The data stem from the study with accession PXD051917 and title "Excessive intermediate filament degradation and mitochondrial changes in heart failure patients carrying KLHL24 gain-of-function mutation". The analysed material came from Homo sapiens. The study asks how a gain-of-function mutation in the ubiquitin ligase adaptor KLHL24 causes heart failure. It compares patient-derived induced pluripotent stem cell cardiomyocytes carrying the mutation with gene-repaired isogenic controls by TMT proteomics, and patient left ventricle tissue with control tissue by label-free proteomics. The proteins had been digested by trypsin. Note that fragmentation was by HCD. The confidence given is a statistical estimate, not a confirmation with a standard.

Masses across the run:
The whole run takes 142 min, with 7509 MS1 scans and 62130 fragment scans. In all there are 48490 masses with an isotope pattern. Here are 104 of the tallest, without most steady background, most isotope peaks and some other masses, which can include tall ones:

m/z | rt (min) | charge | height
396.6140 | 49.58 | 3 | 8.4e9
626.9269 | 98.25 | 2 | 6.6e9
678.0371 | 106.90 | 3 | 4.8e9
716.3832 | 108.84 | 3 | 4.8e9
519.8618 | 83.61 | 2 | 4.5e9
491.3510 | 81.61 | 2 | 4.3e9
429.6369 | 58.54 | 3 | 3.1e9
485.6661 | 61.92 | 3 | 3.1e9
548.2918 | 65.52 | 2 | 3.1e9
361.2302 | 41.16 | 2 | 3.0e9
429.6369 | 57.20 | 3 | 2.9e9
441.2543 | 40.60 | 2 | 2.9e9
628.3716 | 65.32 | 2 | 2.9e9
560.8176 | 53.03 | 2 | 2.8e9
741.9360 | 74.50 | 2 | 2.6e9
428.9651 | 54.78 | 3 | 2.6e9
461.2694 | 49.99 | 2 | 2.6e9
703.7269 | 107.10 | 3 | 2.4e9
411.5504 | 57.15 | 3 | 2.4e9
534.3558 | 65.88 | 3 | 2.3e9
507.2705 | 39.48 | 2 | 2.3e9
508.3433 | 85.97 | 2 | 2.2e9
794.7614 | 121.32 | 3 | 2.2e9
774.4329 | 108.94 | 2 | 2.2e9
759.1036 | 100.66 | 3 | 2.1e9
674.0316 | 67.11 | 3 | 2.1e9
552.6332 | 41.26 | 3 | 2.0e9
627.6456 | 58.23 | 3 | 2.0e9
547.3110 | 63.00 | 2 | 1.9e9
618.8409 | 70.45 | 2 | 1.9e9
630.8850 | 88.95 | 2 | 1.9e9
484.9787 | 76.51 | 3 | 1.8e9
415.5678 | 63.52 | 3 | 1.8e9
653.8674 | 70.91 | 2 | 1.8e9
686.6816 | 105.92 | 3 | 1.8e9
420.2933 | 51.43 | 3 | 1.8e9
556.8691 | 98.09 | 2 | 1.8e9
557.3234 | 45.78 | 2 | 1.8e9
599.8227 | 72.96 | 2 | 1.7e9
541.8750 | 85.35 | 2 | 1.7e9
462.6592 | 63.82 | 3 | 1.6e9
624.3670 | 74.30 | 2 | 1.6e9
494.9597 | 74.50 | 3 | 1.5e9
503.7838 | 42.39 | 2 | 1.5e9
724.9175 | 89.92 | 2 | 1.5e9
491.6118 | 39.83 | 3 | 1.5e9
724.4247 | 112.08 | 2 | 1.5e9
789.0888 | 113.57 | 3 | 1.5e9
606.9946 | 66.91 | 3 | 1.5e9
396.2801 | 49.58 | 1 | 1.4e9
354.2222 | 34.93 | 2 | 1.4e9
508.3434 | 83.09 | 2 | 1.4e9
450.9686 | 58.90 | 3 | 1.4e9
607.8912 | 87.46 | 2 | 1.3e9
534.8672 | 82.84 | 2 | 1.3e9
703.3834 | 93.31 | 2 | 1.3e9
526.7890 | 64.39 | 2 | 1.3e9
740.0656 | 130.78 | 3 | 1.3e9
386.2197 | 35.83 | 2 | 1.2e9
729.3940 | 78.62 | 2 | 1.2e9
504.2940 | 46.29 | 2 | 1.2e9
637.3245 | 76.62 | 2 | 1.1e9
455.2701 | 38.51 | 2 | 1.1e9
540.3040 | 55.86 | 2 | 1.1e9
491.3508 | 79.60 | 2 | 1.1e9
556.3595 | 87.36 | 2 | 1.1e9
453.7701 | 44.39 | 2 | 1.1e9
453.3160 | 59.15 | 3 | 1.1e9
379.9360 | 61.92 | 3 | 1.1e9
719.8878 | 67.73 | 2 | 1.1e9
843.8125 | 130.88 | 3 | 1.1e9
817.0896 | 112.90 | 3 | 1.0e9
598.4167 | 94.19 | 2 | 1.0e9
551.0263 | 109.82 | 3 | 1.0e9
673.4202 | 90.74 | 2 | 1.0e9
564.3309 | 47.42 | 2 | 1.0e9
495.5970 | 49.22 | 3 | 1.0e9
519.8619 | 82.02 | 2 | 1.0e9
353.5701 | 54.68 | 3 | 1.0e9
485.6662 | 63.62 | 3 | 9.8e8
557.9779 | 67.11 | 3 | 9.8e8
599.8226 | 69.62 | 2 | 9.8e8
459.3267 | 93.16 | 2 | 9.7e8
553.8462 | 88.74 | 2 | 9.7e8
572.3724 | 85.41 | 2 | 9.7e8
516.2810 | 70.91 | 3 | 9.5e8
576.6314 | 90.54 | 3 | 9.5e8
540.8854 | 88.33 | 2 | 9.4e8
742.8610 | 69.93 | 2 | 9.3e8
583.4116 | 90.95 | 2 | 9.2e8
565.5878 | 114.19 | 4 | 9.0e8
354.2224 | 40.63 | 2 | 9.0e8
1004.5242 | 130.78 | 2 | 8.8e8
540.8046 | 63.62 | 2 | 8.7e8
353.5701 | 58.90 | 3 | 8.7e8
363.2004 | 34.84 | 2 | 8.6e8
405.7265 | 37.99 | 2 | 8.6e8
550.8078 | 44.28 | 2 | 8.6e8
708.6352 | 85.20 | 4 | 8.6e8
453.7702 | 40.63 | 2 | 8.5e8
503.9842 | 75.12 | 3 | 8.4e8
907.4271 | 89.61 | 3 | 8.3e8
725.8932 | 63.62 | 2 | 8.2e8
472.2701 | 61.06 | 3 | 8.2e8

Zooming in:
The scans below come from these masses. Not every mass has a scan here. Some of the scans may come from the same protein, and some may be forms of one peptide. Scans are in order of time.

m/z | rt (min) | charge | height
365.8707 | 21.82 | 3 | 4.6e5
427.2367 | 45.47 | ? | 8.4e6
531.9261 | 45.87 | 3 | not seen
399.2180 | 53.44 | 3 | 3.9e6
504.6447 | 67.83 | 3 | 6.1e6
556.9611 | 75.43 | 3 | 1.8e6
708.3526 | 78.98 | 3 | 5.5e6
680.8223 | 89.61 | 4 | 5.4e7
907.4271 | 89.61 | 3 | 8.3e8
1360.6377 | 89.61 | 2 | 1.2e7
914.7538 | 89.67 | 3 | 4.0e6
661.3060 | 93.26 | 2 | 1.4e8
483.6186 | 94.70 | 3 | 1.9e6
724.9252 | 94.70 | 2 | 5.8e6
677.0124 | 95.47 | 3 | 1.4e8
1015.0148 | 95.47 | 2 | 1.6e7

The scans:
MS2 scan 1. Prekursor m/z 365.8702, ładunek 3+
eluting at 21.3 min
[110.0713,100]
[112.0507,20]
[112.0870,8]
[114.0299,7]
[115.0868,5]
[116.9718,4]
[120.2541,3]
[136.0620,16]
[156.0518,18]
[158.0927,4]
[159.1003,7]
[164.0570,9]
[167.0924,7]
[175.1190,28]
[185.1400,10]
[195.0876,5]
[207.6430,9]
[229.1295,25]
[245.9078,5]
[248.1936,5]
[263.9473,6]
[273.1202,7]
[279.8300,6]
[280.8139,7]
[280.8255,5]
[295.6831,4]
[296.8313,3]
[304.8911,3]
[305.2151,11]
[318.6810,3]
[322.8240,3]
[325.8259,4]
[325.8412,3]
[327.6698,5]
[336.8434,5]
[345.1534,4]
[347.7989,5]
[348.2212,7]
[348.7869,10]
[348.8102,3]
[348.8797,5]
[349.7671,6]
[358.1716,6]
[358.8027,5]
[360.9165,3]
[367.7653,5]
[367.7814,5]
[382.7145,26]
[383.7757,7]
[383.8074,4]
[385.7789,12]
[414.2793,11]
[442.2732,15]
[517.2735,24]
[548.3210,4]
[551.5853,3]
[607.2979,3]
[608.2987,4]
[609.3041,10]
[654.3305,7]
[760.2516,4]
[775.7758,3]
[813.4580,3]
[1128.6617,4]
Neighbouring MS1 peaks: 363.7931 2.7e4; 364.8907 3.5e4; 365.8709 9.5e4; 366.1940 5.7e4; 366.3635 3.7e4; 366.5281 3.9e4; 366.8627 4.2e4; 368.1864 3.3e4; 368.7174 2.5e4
Fragment matches: 175.1190 = y1 | 517.2735 = y5 | 654.3305 = y6 | 327.6698 = y6++ | 442.2732 = b1 | 318.6810 = b3++ | 158.0927 = y1-NH3 | 273.1202 = y2-NH3 | 414.2793 = a1 | 110.0713 = H immonium | 112.0870 = R-NH3 immonium | 305.2151 = tag ion
Candidate: [TMTpro]-HHGAVDR (highly likely, 90%)
Source protein: Receptor expression-enhancing protein 6 (REEP6, Q96HR9)

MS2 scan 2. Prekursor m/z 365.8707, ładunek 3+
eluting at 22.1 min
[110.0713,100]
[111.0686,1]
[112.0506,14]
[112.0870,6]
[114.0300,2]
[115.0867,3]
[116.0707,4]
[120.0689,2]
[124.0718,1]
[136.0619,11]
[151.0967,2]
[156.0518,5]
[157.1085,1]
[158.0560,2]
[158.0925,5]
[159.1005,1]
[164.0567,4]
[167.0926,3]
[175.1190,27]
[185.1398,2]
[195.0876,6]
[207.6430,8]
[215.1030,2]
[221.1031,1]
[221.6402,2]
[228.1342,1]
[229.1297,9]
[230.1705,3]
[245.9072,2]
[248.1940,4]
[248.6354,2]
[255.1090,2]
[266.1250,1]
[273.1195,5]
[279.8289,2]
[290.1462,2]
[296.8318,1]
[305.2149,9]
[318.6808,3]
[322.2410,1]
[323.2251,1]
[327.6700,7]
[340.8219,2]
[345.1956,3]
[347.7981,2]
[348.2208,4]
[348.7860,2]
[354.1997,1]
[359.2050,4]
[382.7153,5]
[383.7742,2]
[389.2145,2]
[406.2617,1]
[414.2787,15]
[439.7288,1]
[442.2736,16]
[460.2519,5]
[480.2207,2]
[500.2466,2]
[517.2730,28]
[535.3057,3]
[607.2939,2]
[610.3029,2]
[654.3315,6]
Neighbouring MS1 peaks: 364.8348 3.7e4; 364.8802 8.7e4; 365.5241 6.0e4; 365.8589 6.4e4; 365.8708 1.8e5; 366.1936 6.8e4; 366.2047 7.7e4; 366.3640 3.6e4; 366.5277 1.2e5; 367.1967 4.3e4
The same precursor as scan 1. Shared peaks include that scan's b1, b3++, y1, y5, y6 and y6++.
Fragment matches: 175.1190 = y1 | 290.1462 = y2 | 389.2145 = y3 | 460.2519 = y4 | 517.2730 = y5 | 654.3315 = y6 | 327.6700 = y6++ | 442.2736 = b1 | 221.6402 = b1++ | 318.6808 = b3++ | 354.1997 = b4++ | 157.1085 = y1-H2O | 158.0925 = y1-NH3 | 273.1195 = y2-NH3 | 500.2466 = y5-NH3 | 345.1956 = b4-H2O++ | 414.2787 = a1 | 167.0926 = int. HG-CO | 195.0876 = int. HG | 215.1030 = int. VD | 228.1342 = int. GAV | 266.1250 = int. HGA | 110.0713 = H immonium | 112.0870 = R-NH3 immonium | 305.2149 = tag ion
Candidate: [TMTpro]-HHGAVDR (almost certain, 99%)
Source protein: Receptor expression-enhancing protein 6 (REEP6, Q96HR9)

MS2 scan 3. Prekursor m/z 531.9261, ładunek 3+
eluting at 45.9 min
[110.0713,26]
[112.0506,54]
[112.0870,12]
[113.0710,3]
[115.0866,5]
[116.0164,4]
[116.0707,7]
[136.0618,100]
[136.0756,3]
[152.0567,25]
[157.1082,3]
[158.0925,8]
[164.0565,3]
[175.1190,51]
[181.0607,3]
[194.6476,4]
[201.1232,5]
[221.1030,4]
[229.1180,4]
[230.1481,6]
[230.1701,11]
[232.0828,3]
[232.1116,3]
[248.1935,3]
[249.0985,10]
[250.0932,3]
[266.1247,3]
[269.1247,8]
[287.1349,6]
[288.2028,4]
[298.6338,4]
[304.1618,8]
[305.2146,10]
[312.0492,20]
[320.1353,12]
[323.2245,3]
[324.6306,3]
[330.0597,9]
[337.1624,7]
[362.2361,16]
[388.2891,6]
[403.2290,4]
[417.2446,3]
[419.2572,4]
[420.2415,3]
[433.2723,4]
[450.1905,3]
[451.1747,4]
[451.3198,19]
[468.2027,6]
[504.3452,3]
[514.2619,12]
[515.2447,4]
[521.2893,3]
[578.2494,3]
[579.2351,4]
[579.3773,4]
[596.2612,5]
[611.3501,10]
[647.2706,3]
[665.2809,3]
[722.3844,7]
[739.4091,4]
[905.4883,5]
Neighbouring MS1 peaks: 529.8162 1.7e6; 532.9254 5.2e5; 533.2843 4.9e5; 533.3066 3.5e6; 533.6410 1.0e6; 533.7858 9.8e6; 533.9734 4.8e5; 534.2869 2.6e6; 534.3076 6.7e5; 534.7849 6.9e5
Fragment matches: 451.3198 = y1 | 611.3501 = y2 | 739.4091 = y3 | 266.1247 = b2 | 337.1624 = b3 | 468.2027 = b4 | 596.2612 = b5 | 298.6338 = b5++ | 722.3844 = y3-NH3 | 249.0985 = b2-NH3 | 320.1353 = b3-NH3 | 450.1905 = b4-H2O | 451.1747 = b4-NH3 | 578.2494 = b5-H2O | 579.2351 = b5-NH3 | 110.0713 = H immonium | 305.2146 = tag ion
Candidate: QHAMQC[Carbamidomethyl]VQC[Carbamidomethyl]K[TMTpro] (almost certain, 99%)
Source protein: Four and a half LIM domains protein 2 (FHL2, Q14192)

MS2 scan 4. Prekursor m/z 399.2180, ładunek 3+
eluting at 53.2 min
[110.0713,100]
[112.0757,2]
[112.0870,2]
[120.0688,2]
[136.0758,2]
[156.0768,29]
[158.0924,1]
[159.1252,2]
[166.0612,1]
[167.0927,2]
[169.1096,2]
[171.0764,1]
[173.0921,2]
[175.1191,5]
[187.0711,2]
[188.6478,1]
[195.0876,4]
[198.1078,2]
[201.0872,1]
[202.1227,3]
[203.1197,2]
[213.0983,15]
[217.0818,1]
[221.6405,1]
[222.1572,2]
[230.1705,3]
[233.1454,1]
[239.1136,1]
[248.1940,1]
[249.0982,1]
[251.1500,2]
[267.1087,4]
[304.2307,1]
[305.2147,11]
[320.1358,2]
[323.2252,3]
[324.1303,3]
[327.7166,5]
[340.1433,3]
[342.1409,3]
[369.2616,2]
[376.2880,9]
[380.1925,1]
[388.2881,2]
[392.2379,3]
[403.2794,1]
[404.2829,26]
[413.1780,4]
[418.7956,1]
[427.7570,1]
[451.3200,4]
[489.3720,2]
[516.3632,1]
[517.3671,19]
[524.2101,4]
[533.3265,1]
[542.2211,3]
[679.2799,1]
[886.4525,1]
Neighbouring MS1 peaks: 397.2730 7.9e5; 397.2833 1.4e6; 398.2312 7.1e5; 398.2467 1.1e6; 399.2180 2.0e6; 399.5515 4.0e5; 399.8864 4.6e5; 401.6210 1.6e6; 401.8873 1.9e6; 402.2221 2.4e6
Fragment matches: 156.0768 = y1 | 213.0983 = y2 | 342.1409 = y3 | 413.1780 = y4 | 542.2211 = y5 | 679.2799 = y6 | 340.1433 = y6++ | 404.2829 = b1 | 517.3671 = b2 | 327.7166 = b3++ | 392.2379 = b4++ | 427.7570 = b5++ | 195.0876 = y2-H2O | 324.1303 = y3-H2O | 524.2101 = y5-H2O | 376.2880 = a1 | 489.3720 = a2 | 173.0921 = int. EA-CO | 187.0711 = int. EG | 201.0872 = int. EA | 239.1136 = int. HE-CO | 249.0982 = int. HE-H2O | 251.1500 = int. LH | 267.1087 = int. HE | 380.1925 = int. LHE | 110.0713 = H immonium | 305.2147 = tag ion
Candidate: [TMTpro]-VLHEAEGH (almost certain, 99%)
Source protein: Small nuclear ribonucleoprotein Sm D3 (SNRPD3, P62318)

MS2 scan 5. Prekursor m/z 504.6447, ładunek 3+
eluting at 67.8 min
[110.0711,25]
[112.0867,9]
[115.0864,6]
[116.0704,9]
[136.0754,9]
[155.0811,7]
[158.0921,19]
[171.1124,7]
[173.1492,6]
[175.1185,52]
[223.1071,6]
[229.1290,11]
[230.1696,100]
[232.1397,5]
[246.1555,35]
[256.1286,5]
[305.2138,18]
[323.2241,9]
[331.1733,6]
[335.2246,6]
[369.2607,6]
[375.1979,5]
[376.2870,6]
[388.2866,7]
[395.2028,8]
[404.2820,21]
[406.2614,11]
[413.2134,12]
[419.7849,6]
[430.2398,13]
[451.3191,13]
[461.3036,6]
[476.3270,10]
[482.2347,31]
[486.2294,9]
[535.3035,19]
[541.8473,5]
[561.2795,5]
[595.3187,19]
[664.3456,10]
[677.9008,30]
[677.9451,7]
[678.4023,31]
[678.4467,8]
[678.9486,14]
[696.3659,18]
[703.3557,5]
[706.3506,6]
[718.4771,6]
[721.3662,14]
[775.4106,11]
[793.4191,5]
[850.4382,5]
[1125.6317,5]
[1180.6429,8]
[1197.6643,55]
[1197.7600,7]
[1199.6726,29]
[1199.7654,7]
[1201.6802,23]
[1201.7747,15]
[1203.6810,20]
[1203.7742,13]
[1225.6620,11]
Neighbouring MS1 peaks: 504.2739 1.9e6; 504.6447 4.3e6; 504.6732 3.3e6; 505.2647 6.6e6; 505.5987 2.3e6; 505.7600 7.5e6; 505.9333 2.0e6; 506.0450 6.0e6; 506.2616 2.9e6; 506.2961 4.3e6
Fragment matches: 175.1185 = y1 | 430.2398 = y4 | 561.2795 = y5 | 775.4106 = y7 | 369.2607 = b1++ | 419.7849 = b2++ | 476.3270 = b3++ | 541.8473 = b4++ | 158.0921 = y1-NH3 | 413.2134 = y4-NH3 | 112.0867 = R-NH3 immonium | 305.2138 = tag ion
Candidate: [TMTpro]-K[TMTpro]TIMPGTR (almost certain, 98%)
Source protein: Four and a half LIM domains protein 2 (FHL2, Q14192)

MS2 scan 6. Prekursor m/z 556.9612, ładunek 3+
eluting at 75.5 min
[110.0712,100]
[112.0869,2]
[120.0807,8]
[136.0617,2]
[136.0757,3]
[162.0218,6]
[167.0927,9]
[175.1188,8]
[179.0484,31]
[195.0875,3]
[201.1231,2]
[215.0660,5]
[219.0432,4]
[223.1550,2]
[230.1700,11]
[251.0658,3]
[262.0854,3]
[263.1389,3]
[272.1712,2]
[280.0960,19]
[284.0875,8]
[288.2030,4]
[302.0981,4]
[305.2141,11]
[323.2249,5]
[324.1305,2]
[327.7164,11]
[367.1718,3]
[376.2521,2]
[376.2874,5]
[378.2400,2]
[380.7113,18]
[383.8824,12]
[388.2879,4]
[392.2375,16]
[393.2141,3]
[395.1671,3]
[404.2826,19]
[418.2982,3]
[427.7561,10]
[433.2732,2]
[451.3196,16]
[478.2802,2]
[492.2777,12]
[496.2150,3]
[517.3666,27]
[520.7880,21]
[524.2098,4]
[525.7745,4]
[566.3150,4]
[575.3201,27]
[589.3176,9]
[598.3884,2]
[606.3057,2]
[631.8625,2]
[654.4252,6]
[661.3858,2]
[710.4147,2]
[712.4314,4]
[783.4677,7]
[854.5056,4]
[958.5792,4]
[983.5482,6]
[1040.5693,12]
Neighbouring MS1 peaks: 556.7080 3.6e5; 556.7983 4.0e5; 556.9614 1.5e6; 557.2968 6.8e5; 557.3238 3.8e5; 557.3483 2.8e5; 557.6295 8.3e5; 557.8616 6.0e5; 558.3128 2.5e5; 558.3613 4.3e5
Relative to scan 4, this peptide measures about 473.23 Da heavier. Recurring here: that scan's b1, b2, b3++, b4++ and b5++.
Fragment matches: 179.0484 = y1 | 280.0960 = y2 | 404.2826 = b1 | 517.3666 = b2 | 654.4252 = b3 | 327.7164 = b3++ | 783.4677 = b4 | 392.2375 = b4++ | 854.5056 = b5 | 427.7561 = b5++ | 983.5482 = b6 | 492.2777 = b6++ | 1040.5693 = b7 | 520.7880 = b7++ | 589.3176 = b8++ | 262.0854 = y2-H2O | 376.2874 = a1 | 167.0927 = int. GH-CO | 195.0875 = int. GH | 201.1231 = int. VT | 324.1305 = int. EGH | 395.1671 = int. AEGH | 110.0712 = H immonium | 305.2141 = tag ion
Candidate: [TMTpro]-VLHEAEGHIVTC[Carbamidomethyl] (almost certain, 99%)
Source protein: Small nuclear ribonucleoprotein Sm D3 (SNRPD3, P62318)

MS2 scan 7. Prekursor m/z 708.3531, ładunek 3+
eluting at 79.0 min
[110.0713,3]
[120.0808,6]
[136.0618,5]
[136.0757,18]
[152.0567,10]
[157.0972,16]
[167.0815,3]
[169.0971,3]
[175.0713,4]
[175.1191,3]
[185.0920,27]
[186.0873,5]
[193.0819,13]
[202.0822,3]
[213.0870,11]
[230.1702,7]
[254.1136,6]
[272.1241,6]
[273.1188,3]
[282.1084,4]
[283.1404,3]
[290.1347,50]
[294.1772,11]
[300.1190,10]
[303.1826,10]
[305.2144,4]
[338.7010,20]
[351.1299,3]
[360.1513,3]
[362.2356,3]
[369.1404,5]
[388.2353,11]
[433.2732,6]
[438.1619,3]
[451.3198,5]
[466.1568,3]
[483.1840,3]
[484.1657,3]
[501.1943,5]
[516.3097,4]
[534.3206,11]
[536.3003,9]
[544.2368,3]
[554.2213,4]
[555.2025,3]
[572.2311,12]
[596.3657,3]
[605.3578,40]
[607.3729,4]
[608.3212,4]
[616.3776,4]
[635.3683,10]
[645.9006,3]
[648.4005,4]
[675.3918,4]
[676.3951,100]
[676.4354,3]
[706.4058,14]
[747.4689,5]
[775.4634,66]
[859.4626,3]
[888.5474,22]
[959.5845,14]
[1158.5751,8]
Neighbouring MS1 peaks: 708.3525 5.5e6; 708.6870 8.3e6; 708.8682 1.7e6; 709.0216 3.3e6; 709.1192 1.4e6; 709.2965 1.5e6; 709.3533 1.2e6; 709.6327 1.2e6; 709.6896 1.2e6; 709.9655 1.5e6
Fragment matches: 193.0819 = y2 | 290.1347 = y3 | 362.2356 = b1 | 433.2732 = b2 | 534.3206 = b3 | 605.3578 = b4 | 676.3951 = b5 | 775.4634 = b6 | 888.5474 = b7 | 959.5845 = b8 | 175.0713 = y2-H2O | 272.1241 = y3-H2O | 516.3097 = b3-H2O | 648.4005 = a5 | 747.4689 = a6 | 157.0972 = int. PS-CO | 167.0815 = int. PS-H2O | 169.0971 = int. AP | 185.0920 = int. PS | 186.0873 = int. NA | 202.0822 = int. SN | 213.0870 = int. PD | 273.1188 = int. SNA | 282.1084 = int. PDS-H2O | 300.1190 = int. PDS | 360.1513 = int. SSNA | 501.1943 = int. PDSSN | 572.2311 = int. PDSSNA | 305.2144 = tag ion
Candidate: [TMTpro]-GATAAVLAPDSSNASSEPSS (almost certain, 99%)
Source protein: Selenide, water dikinase 2 (SEPHS2, Q99611)

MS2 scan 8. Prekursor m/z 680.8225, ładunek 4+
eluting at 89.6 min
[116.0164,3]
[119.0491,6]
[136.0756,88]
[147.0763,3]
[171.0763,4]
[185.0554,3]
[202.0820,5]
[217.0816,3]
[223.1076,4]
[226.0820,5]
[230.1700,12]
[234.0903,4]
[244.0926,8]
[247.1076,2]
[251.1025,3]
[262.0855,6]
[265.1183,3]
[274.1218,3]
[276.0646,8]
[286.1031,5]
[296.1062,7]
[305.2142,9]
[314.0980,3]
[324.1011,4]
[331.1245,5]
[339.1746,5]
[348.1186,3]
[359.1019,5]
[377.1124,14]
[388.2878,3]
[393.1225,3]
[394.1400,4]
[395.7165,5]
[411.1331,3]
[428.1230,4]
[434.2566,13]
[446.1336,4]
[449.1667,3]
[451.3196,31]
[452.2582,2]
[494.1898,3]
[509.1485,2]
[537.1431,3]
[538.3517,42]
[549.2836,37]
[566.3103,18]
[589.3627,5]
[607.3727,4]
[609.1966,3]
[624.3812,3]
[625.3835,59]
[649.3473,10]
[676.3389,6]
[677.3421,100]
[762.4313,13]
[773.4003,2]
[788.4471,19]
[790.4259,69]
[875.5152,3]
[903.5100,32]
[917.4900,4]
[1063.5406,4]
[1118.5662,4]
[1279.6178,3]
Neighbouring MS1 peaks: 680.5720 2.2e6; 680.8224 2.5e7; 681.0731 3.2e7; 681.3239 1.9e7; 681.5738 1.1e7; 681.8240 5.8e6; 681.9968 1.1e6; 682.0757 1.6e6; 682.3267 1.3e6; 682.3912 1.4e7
Fragment matches: 451.3196 = y1 | 538.3517 = y2 | 625.3835 = y3 | 788.4471 = y4 | 917.4900 = y5 | 1118.5662 = y7 | 434.2566 = b1 | 549.2836 = b2 | 677.3421 = b3 | 790.4259 = b4 | 903.5100 = b5 | 1063.5406 = b6 | 1279.6178 = b8 | 607.3727 = y3-H2O | 773.4003 = b4-NH3 | 649.3473 = a3 | 762.4313 = a4 | 875.5152 = a5 | 202.0820 = int. SN | 217.0816 = int. TD | 223.1076 = int. YS-CO | 234.0903 = int. C[Carbamidomethyl]T-CO | 244.0926 = int. DQ | 251.1025 = int. YS | 262.0855 = int. C[Carbamidomethyl]T | 274.1218 = int. LC[Carbamidomethyl] | 276.0646 = int. DC[Carbamidomethyl] | 296.1062 = int. C[Carbamidomethyl]Y-CO | 324.1011 = int. C[Carbamidomethyl]Y | 331.1245 = int. SNE | 359.1019 = int. C[Carbamidomethyl]TD-H2O | 377.1124 = int. C[Carbamidomethyl]TD | 393.1225 = int. C[Carbamidomethyl]YS-H2O | 411.1331 = int. C[Carbamidomethyl]YS | 494.1898 = int. YSNE | 537.1431 = int. C[Carbamidomethyl]TDC[Carbamidomethyl] | 136.0756 = Y immonium | 305.2142 = tag ion
Candidate: [TMTpro]-EDQLLC[Carbamidomethyl]TDC[Carbamidomethyl]YSNEYSSK[TMTpro] (almost certain, 99%)
Source protein: Four and a half LIM domains protein 2 (FHL2, Q14192)

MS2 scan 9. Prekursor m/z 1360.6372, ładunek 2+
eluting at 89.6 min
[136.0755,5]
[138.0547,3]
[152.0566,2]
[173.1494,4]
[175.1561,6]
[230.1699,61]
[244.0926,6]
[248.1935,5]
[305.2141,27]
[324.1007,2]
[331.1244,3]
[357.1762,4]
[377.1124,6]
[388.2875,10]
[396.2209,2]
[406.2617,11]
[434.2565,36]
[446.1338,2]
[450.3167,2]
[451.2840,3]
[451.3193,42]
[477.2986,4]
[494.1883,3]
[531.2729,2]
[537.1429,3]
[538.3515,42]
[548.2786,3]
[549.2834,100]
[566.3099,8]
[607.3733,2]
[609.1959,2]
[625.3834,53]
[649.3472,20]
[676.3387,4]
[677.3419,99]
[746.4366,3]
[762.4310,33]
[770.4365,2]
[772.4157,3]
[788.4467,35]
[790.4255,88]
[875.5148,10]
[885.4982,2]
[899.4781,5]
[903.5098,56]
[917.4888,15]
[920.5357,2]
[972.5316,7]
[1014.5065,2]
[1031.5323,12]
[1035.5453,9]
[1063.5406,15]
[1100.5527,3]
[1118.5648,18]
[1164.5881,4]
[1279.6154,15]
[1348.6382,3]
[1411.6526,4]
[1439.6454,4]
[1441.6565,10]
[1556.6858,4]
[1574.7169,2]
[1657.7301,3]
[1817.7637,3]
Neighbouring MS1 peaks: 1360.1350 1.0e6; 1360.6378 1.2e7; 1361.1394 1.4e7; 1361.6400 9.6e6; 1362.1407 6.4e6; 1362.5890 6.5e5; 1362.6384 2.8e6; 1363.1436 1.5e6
The same neutral mass as scan 8, in a different charge state and at about the same time. Recurring here: scan 8's b6, b8, y1, y2, y3, y4, y5 and y7.
Fragment matches: 451.3193 = y1 | 538.3515 = y2 | 625.3834 = y3 | 788.4467 = y4 | 917.4888 = y5 | 1031.5323 = y6 | 1118.5648 = y7 | 1441.6565 = y9 | 1556.6858 = y10 | 1657.7301 = y11 | 1817.7637 = y12 | 434.2565 = b1 | 549.2834 = b2 | 677.3419 = b3 | 790.4255 = b4 | 903.5098 = b5 | 1063.5406 = b6 | 1164.5881 = b7 | 1279.6154 = b8 | 1439.6454 = b9 | 607.3733 = y3-H2O | 770.4365 = y4-H2O | 899.4781 = y5-H2O | 1014.5065 = y6-NH3 | 1100.5527 = y7-H2O | 531.2729 = b2-H2O | 772.4157 = b4-H2O | 885.4982 = b5-H2O | 406.2617 = a1 | 649.3472 = a3 | 762.4310 = a4 | 875.5148 = a5 | 1035.5453 = a6 | 1411.6526 = a9 | 244.0926 = int. DQ | 324.1007 = int. C[Carbamidomethyl]Y | 331.1244 = int. SNE | 357.1762 = int. DQL | 377.1124 = int. C[Carbamidomethyl]TD | 494.1883 = int. YSNE | 537.1429 = int. C[Carbamidomethyl]TDC[Carbamidomethyl] | 136.0755 = Y immonium | 305.2141 = tag ion
Candidate: [TMTpro]-EDQLLC[Carbamidomethyl]TDC[Carbamidomethyl]YSNEYSSK[TMTpro] (almost certain, 99%)
Source protein: Four and a half LIM domains protein 2 (FHL2, Q14192)

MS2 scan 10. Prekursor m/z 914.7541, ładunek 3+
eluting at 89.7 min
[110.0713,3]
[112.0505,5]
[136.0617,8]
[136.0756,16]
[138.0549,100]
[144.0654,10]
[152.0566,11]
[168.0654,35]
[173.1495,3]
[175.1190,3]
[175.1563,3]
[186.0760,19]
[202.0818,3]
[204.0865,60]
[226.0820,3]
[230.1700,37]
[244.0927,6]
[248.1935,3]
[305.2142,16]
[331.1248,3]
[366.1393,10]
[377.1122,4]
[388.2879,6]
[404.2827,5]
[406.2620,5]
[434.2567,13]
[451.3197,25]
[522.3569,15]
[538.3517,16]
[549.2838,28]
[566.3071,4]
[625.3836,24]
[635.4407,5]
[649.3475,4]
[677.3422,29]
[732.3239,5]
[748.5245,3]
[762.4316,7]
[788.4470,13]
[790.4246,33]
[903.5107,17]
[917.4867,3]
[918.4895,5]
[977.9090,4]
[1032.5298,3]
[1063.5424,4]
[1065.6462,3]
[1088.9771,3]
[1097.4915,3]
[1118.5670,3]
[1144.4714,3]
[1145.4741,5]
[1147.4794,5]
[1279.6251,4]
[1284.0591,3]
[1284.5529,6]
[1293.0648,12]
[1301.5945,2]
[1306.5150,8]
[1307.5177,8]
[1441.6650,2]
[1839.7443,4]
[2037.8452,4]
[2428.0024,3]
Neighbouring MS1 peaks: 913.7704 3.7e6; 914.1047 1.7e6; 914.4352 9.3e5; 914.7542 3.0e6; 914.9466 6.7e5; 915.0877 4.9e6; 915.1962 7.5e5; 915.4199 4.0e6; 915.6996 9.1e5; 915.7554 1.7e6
Fragment matches: no ion series assigned
Candidate: none found

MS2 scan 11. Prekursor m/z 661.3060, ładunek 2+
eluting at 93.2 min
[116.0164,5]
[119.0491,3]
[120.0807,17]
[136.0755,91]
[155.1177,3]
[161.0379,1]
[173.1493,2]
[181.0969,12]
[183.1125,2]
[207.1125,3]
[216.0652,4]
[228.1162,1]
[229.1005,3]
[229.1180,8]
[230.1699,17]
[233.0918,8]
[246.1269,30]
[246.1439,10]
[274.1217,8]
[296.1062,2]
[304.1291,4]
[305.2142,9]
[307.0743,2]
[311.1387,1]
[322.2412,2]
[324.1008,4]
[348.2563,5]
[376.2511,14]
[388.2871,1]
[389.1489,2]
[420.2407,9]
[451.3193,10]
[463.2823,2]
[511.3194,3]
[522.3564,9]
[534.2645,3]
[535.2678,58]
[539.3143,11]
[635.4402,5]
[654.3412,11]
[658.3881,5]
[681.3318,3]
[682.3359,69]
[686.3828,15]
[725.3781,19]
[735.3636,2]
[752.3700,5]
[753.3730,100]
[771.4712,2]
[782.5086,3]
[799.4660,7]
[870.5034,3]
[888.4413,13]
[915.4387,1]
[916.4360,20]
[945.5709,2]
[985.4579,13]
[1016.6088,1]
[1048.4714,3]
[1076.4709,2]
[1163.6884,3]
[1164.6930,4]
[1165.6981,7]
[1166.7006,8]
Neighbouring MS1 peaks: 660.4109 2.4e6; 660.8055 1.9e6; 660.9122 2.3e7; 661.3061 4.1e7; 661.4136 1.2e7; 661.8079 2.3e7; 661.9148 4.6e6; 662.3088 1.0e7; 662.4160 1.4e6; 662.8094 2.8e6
Fragment matches: 246.1439 = y2 | 420.2407 = b1 | 535.2678 = b2 | 682.3359 = b3 | 753.3730 = b4 | 916.4360 = b5 | 1076.4709 = b6 | 229.1180 = y2-NH3 | 389.1489 = y3-NH3 | 735.3636 = b4-H2O | 654.3412 = a3 | 725.3781 = a4 | 888.4413 = a5 | 1048.4714 = a6 | 246.1269 = int. C[Carbamidomethyl]L-CO | 274.1217 = int. C[Carbamidomethyl]L | 296.1062 = int. YC[Carbamidomethyl]-CO | 324.1008 = int. YC[Carbamidomethyl] | 120.0807 = F immonium | 136.0755 = Y immonium | 305.2142 = tag ion
Candidate: [TMTpro]-DDFAYC[Carbamidomethyl]LN (almost certain, 98%)
Source protein: Four and a half LIM domains protein 2 (FHL2, Q14192)

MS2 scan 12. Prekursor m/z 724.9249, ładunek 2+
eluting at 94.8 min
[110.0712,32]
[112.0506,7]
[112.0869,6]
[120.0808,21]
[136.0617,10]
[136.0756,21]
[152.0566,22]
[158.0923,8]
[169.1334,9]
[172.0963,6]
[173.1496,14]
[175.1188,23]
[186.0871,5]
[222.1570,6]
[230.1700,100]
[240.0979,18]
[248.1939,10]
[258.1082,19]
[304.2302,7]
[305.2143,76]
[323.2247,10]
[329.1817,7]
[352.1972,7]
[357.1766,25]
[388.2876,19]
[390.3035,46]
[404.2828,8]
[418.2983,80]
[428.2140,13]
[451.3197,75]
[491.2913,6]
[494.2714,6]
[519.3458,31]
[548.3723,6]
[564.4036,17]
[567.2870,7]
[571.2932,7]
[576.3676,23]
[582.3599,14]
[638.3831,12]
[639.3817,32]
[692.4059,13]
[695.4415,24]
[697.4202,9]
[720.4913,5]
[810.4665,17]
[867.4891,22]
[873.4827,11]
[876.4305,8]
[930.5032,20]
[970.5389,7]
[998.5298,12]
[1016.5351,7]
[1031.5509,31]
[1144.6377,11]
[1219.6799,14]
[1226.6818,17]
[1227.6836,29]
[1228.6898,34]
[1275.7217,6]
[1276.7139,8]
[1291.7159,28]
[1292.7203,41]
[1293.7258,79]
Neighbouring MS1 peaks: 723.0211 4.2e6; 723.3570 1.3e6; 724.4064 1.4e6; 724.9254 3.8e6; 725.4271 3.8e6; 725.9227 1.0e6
Fragment matches: 451.3197 = y1 | 582.3599 = y2 | 639.3817 = y3 | 873.4827 = y5 | 930.5032 = y6 | 1031.5509 = y7 | 418.2983 = b1 | 519.3458 = b2 | 576.3676 = b3 | 810.4665 = b5 | 867.4891 = b6 | 998.5298 = b7 | 390.3035 = a1 | 548.3723 = a3 | 970.5389 = a7 | 120.0808 = F immonium | 305.2143 = tag ion
Candidate: [TMTpro]-LTGFSGMK[TMTpro] (almost certain, 99%)
Source protein: Selenide, water dikinase 2 (SEPHS2, Q99611)

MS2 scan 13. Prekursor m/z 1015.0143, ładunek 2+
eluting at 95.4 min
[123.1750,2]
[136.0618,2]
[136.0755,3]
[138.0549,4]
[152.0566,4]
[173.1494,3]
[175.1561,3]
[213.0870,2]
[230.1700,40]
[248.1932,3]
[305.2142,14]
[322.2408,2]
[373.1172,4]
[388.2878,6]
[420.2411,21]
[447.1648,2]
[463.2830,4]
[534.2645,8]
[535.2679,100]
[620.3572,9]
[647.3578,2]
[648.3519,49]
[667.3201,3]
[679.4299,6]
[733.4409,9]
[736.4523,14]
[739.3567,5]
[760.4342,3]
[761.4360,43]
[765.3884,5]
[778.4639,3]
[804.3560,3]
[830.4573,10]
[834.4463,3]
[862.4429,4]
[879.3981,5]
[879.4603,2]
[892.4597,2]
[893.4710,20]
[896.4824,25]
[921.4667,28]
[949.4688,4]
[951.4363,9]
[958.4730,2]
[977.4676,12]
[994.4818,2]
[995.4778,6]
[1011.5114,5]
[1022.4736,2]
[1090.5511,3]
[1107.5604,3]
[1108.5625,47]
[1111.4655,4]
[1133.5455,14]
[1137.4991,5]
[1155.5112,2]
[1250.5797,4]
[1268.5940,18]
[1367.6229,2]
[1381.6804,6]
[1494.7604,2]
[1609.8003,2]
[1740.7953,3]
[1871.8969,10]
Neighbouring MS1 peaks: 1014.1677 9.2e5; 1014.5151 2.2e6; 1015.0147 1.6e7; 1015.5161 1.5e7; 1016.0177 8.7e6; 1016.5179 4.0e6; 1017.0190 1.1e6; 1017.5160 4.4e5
Fragment matches: 679.4299 = y3 | 736.4523 = y4 | 896.4824 = y5 | 1011.5114 = y6 | 1108.5625 = y7 | 1268.5940 = y8 | 1381.6804 = y9 | 1494.7604 = y10 | 1609.8003 = y11 | 420.2411 = b1 | 535.2679 = b2 | 648.3519 = b3 | 761.4360 = b4 | 921.4667 = b5 | 1133.5455 = b7 | 949.4688 = b11++ | 879.4603 = y5-NH3 | 994.4818 = y6-NH3 | 1090.5511 = y7-H2O | 1250.5797 = y8-H2O | 620.3572 = a3 | 733.4409 = a4 | 893.4710 = a5 | 213.0870 = int. PD | 373.1172 = int. C[Carbamidomethyl]PD | 765.3884 = int. DC[Carbamidomethyl]GK[TMTpro] | 862.4429 = int. PDC[Carbamidomethyl]GK[TMTpro] | 977.4676 = int. PDC[Carbamidomethyl]GK[TMTpro]D | 305.2142 = tag ion
Candidate: [TMTpro]-DDILC[Carbamidomethyl]PDC[Carbamidomethyl]GK[TMTpro]DI (almost certain, 99%)
Source protein: Four and a half LIM domains protein 2 (FHL2, Q14192)

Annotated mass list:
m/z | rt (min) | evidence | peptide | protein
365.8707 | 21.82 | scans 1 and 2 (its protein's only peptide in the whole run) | [TMTpro]-HHGAVDR | REEP6 (rests on one peptide)
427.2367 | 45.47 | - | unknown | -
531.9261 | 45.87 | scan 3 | QHAMQC[Carbamidomethyl]VQC[Carbamidomethyl]K[TMTpro] | FHL2
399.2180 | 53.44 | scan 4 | [TMTpro]-VLHEAEGH | SNRPD3
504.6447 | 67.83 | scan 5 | [TMTpro]-K[TMTpro]TIMPGTR | FHL2
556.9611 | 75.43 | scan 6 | [TMTpro]-VLHEAEGHIVTC[Carbamidomethyl] | SNRPD3
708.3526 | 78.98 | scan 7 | [TMTpro]-GATAAVLAPDSSNASSEPSS | SEPHS2
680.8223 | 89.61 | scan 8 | [TMTpro]-EDQLLC[Carbamidomethyl]TDC[Carbamidomethyl]YSNEYSSK[TMTpro] | FHL2
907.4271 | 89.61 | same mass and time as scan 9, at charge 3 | [TMTpro]-EDQLLC[Carbamidomethyl]TDC[Carbamidomethyl]YSNEYSSK[TMTpro] | FHL2
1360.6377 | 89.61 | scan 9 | [TMTpro]-EDQLLC[Carbamidomethyl]TDC[Carbamidomethyl]YSNEYSSK[TMTpro] | FHL2
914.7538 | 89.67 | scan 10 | unknown | -
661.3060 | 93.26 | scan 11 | [TMTpro]-DDFAYC[Carbamidomethyl]LN | FHL2
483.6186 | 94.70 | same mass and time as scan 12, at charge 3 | [TMTpro]-LTGFSGMK[TMTpro] | SEPHS2
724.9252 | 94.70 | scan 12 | [TMTpro]-LTGFSGMK[TMTpro] | SEPHS2
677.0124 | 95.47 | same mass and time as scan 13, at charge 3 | [TMTpro]-DDILC[Carbamidomethyl]PDC[Carbamidomethyl]GK[TMTpro]DI | FHL2
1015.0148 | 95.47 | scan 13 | [TMTpro]-DDILC[Carbamidomethyl]PDC[Carbamidomethyl]GK[TMTpro]DI | FHL2

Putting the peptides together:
- Scans 3, 5, 8, 9, 11 and 13: 5 peptides of Four and a half LIM domains protein 2 (FHL2, Q14192). These scans cover residues 84-100, 106-113, 157-166, 204-211 and 268-279 of its 279 residues.
- Scans 4 and 6: 2 peptides of Small nuclear ribonucleoprotein Sm D3 (SNRPD3, P62318). These scans cover residues 9-20 of its 126 residues.
- Scans 7 and 12: 2 peptides of Selenide, water dikinase 2 (SEPHS2, Q99611). These scans cover residues 51-58 and 429-448 of its 448 residues.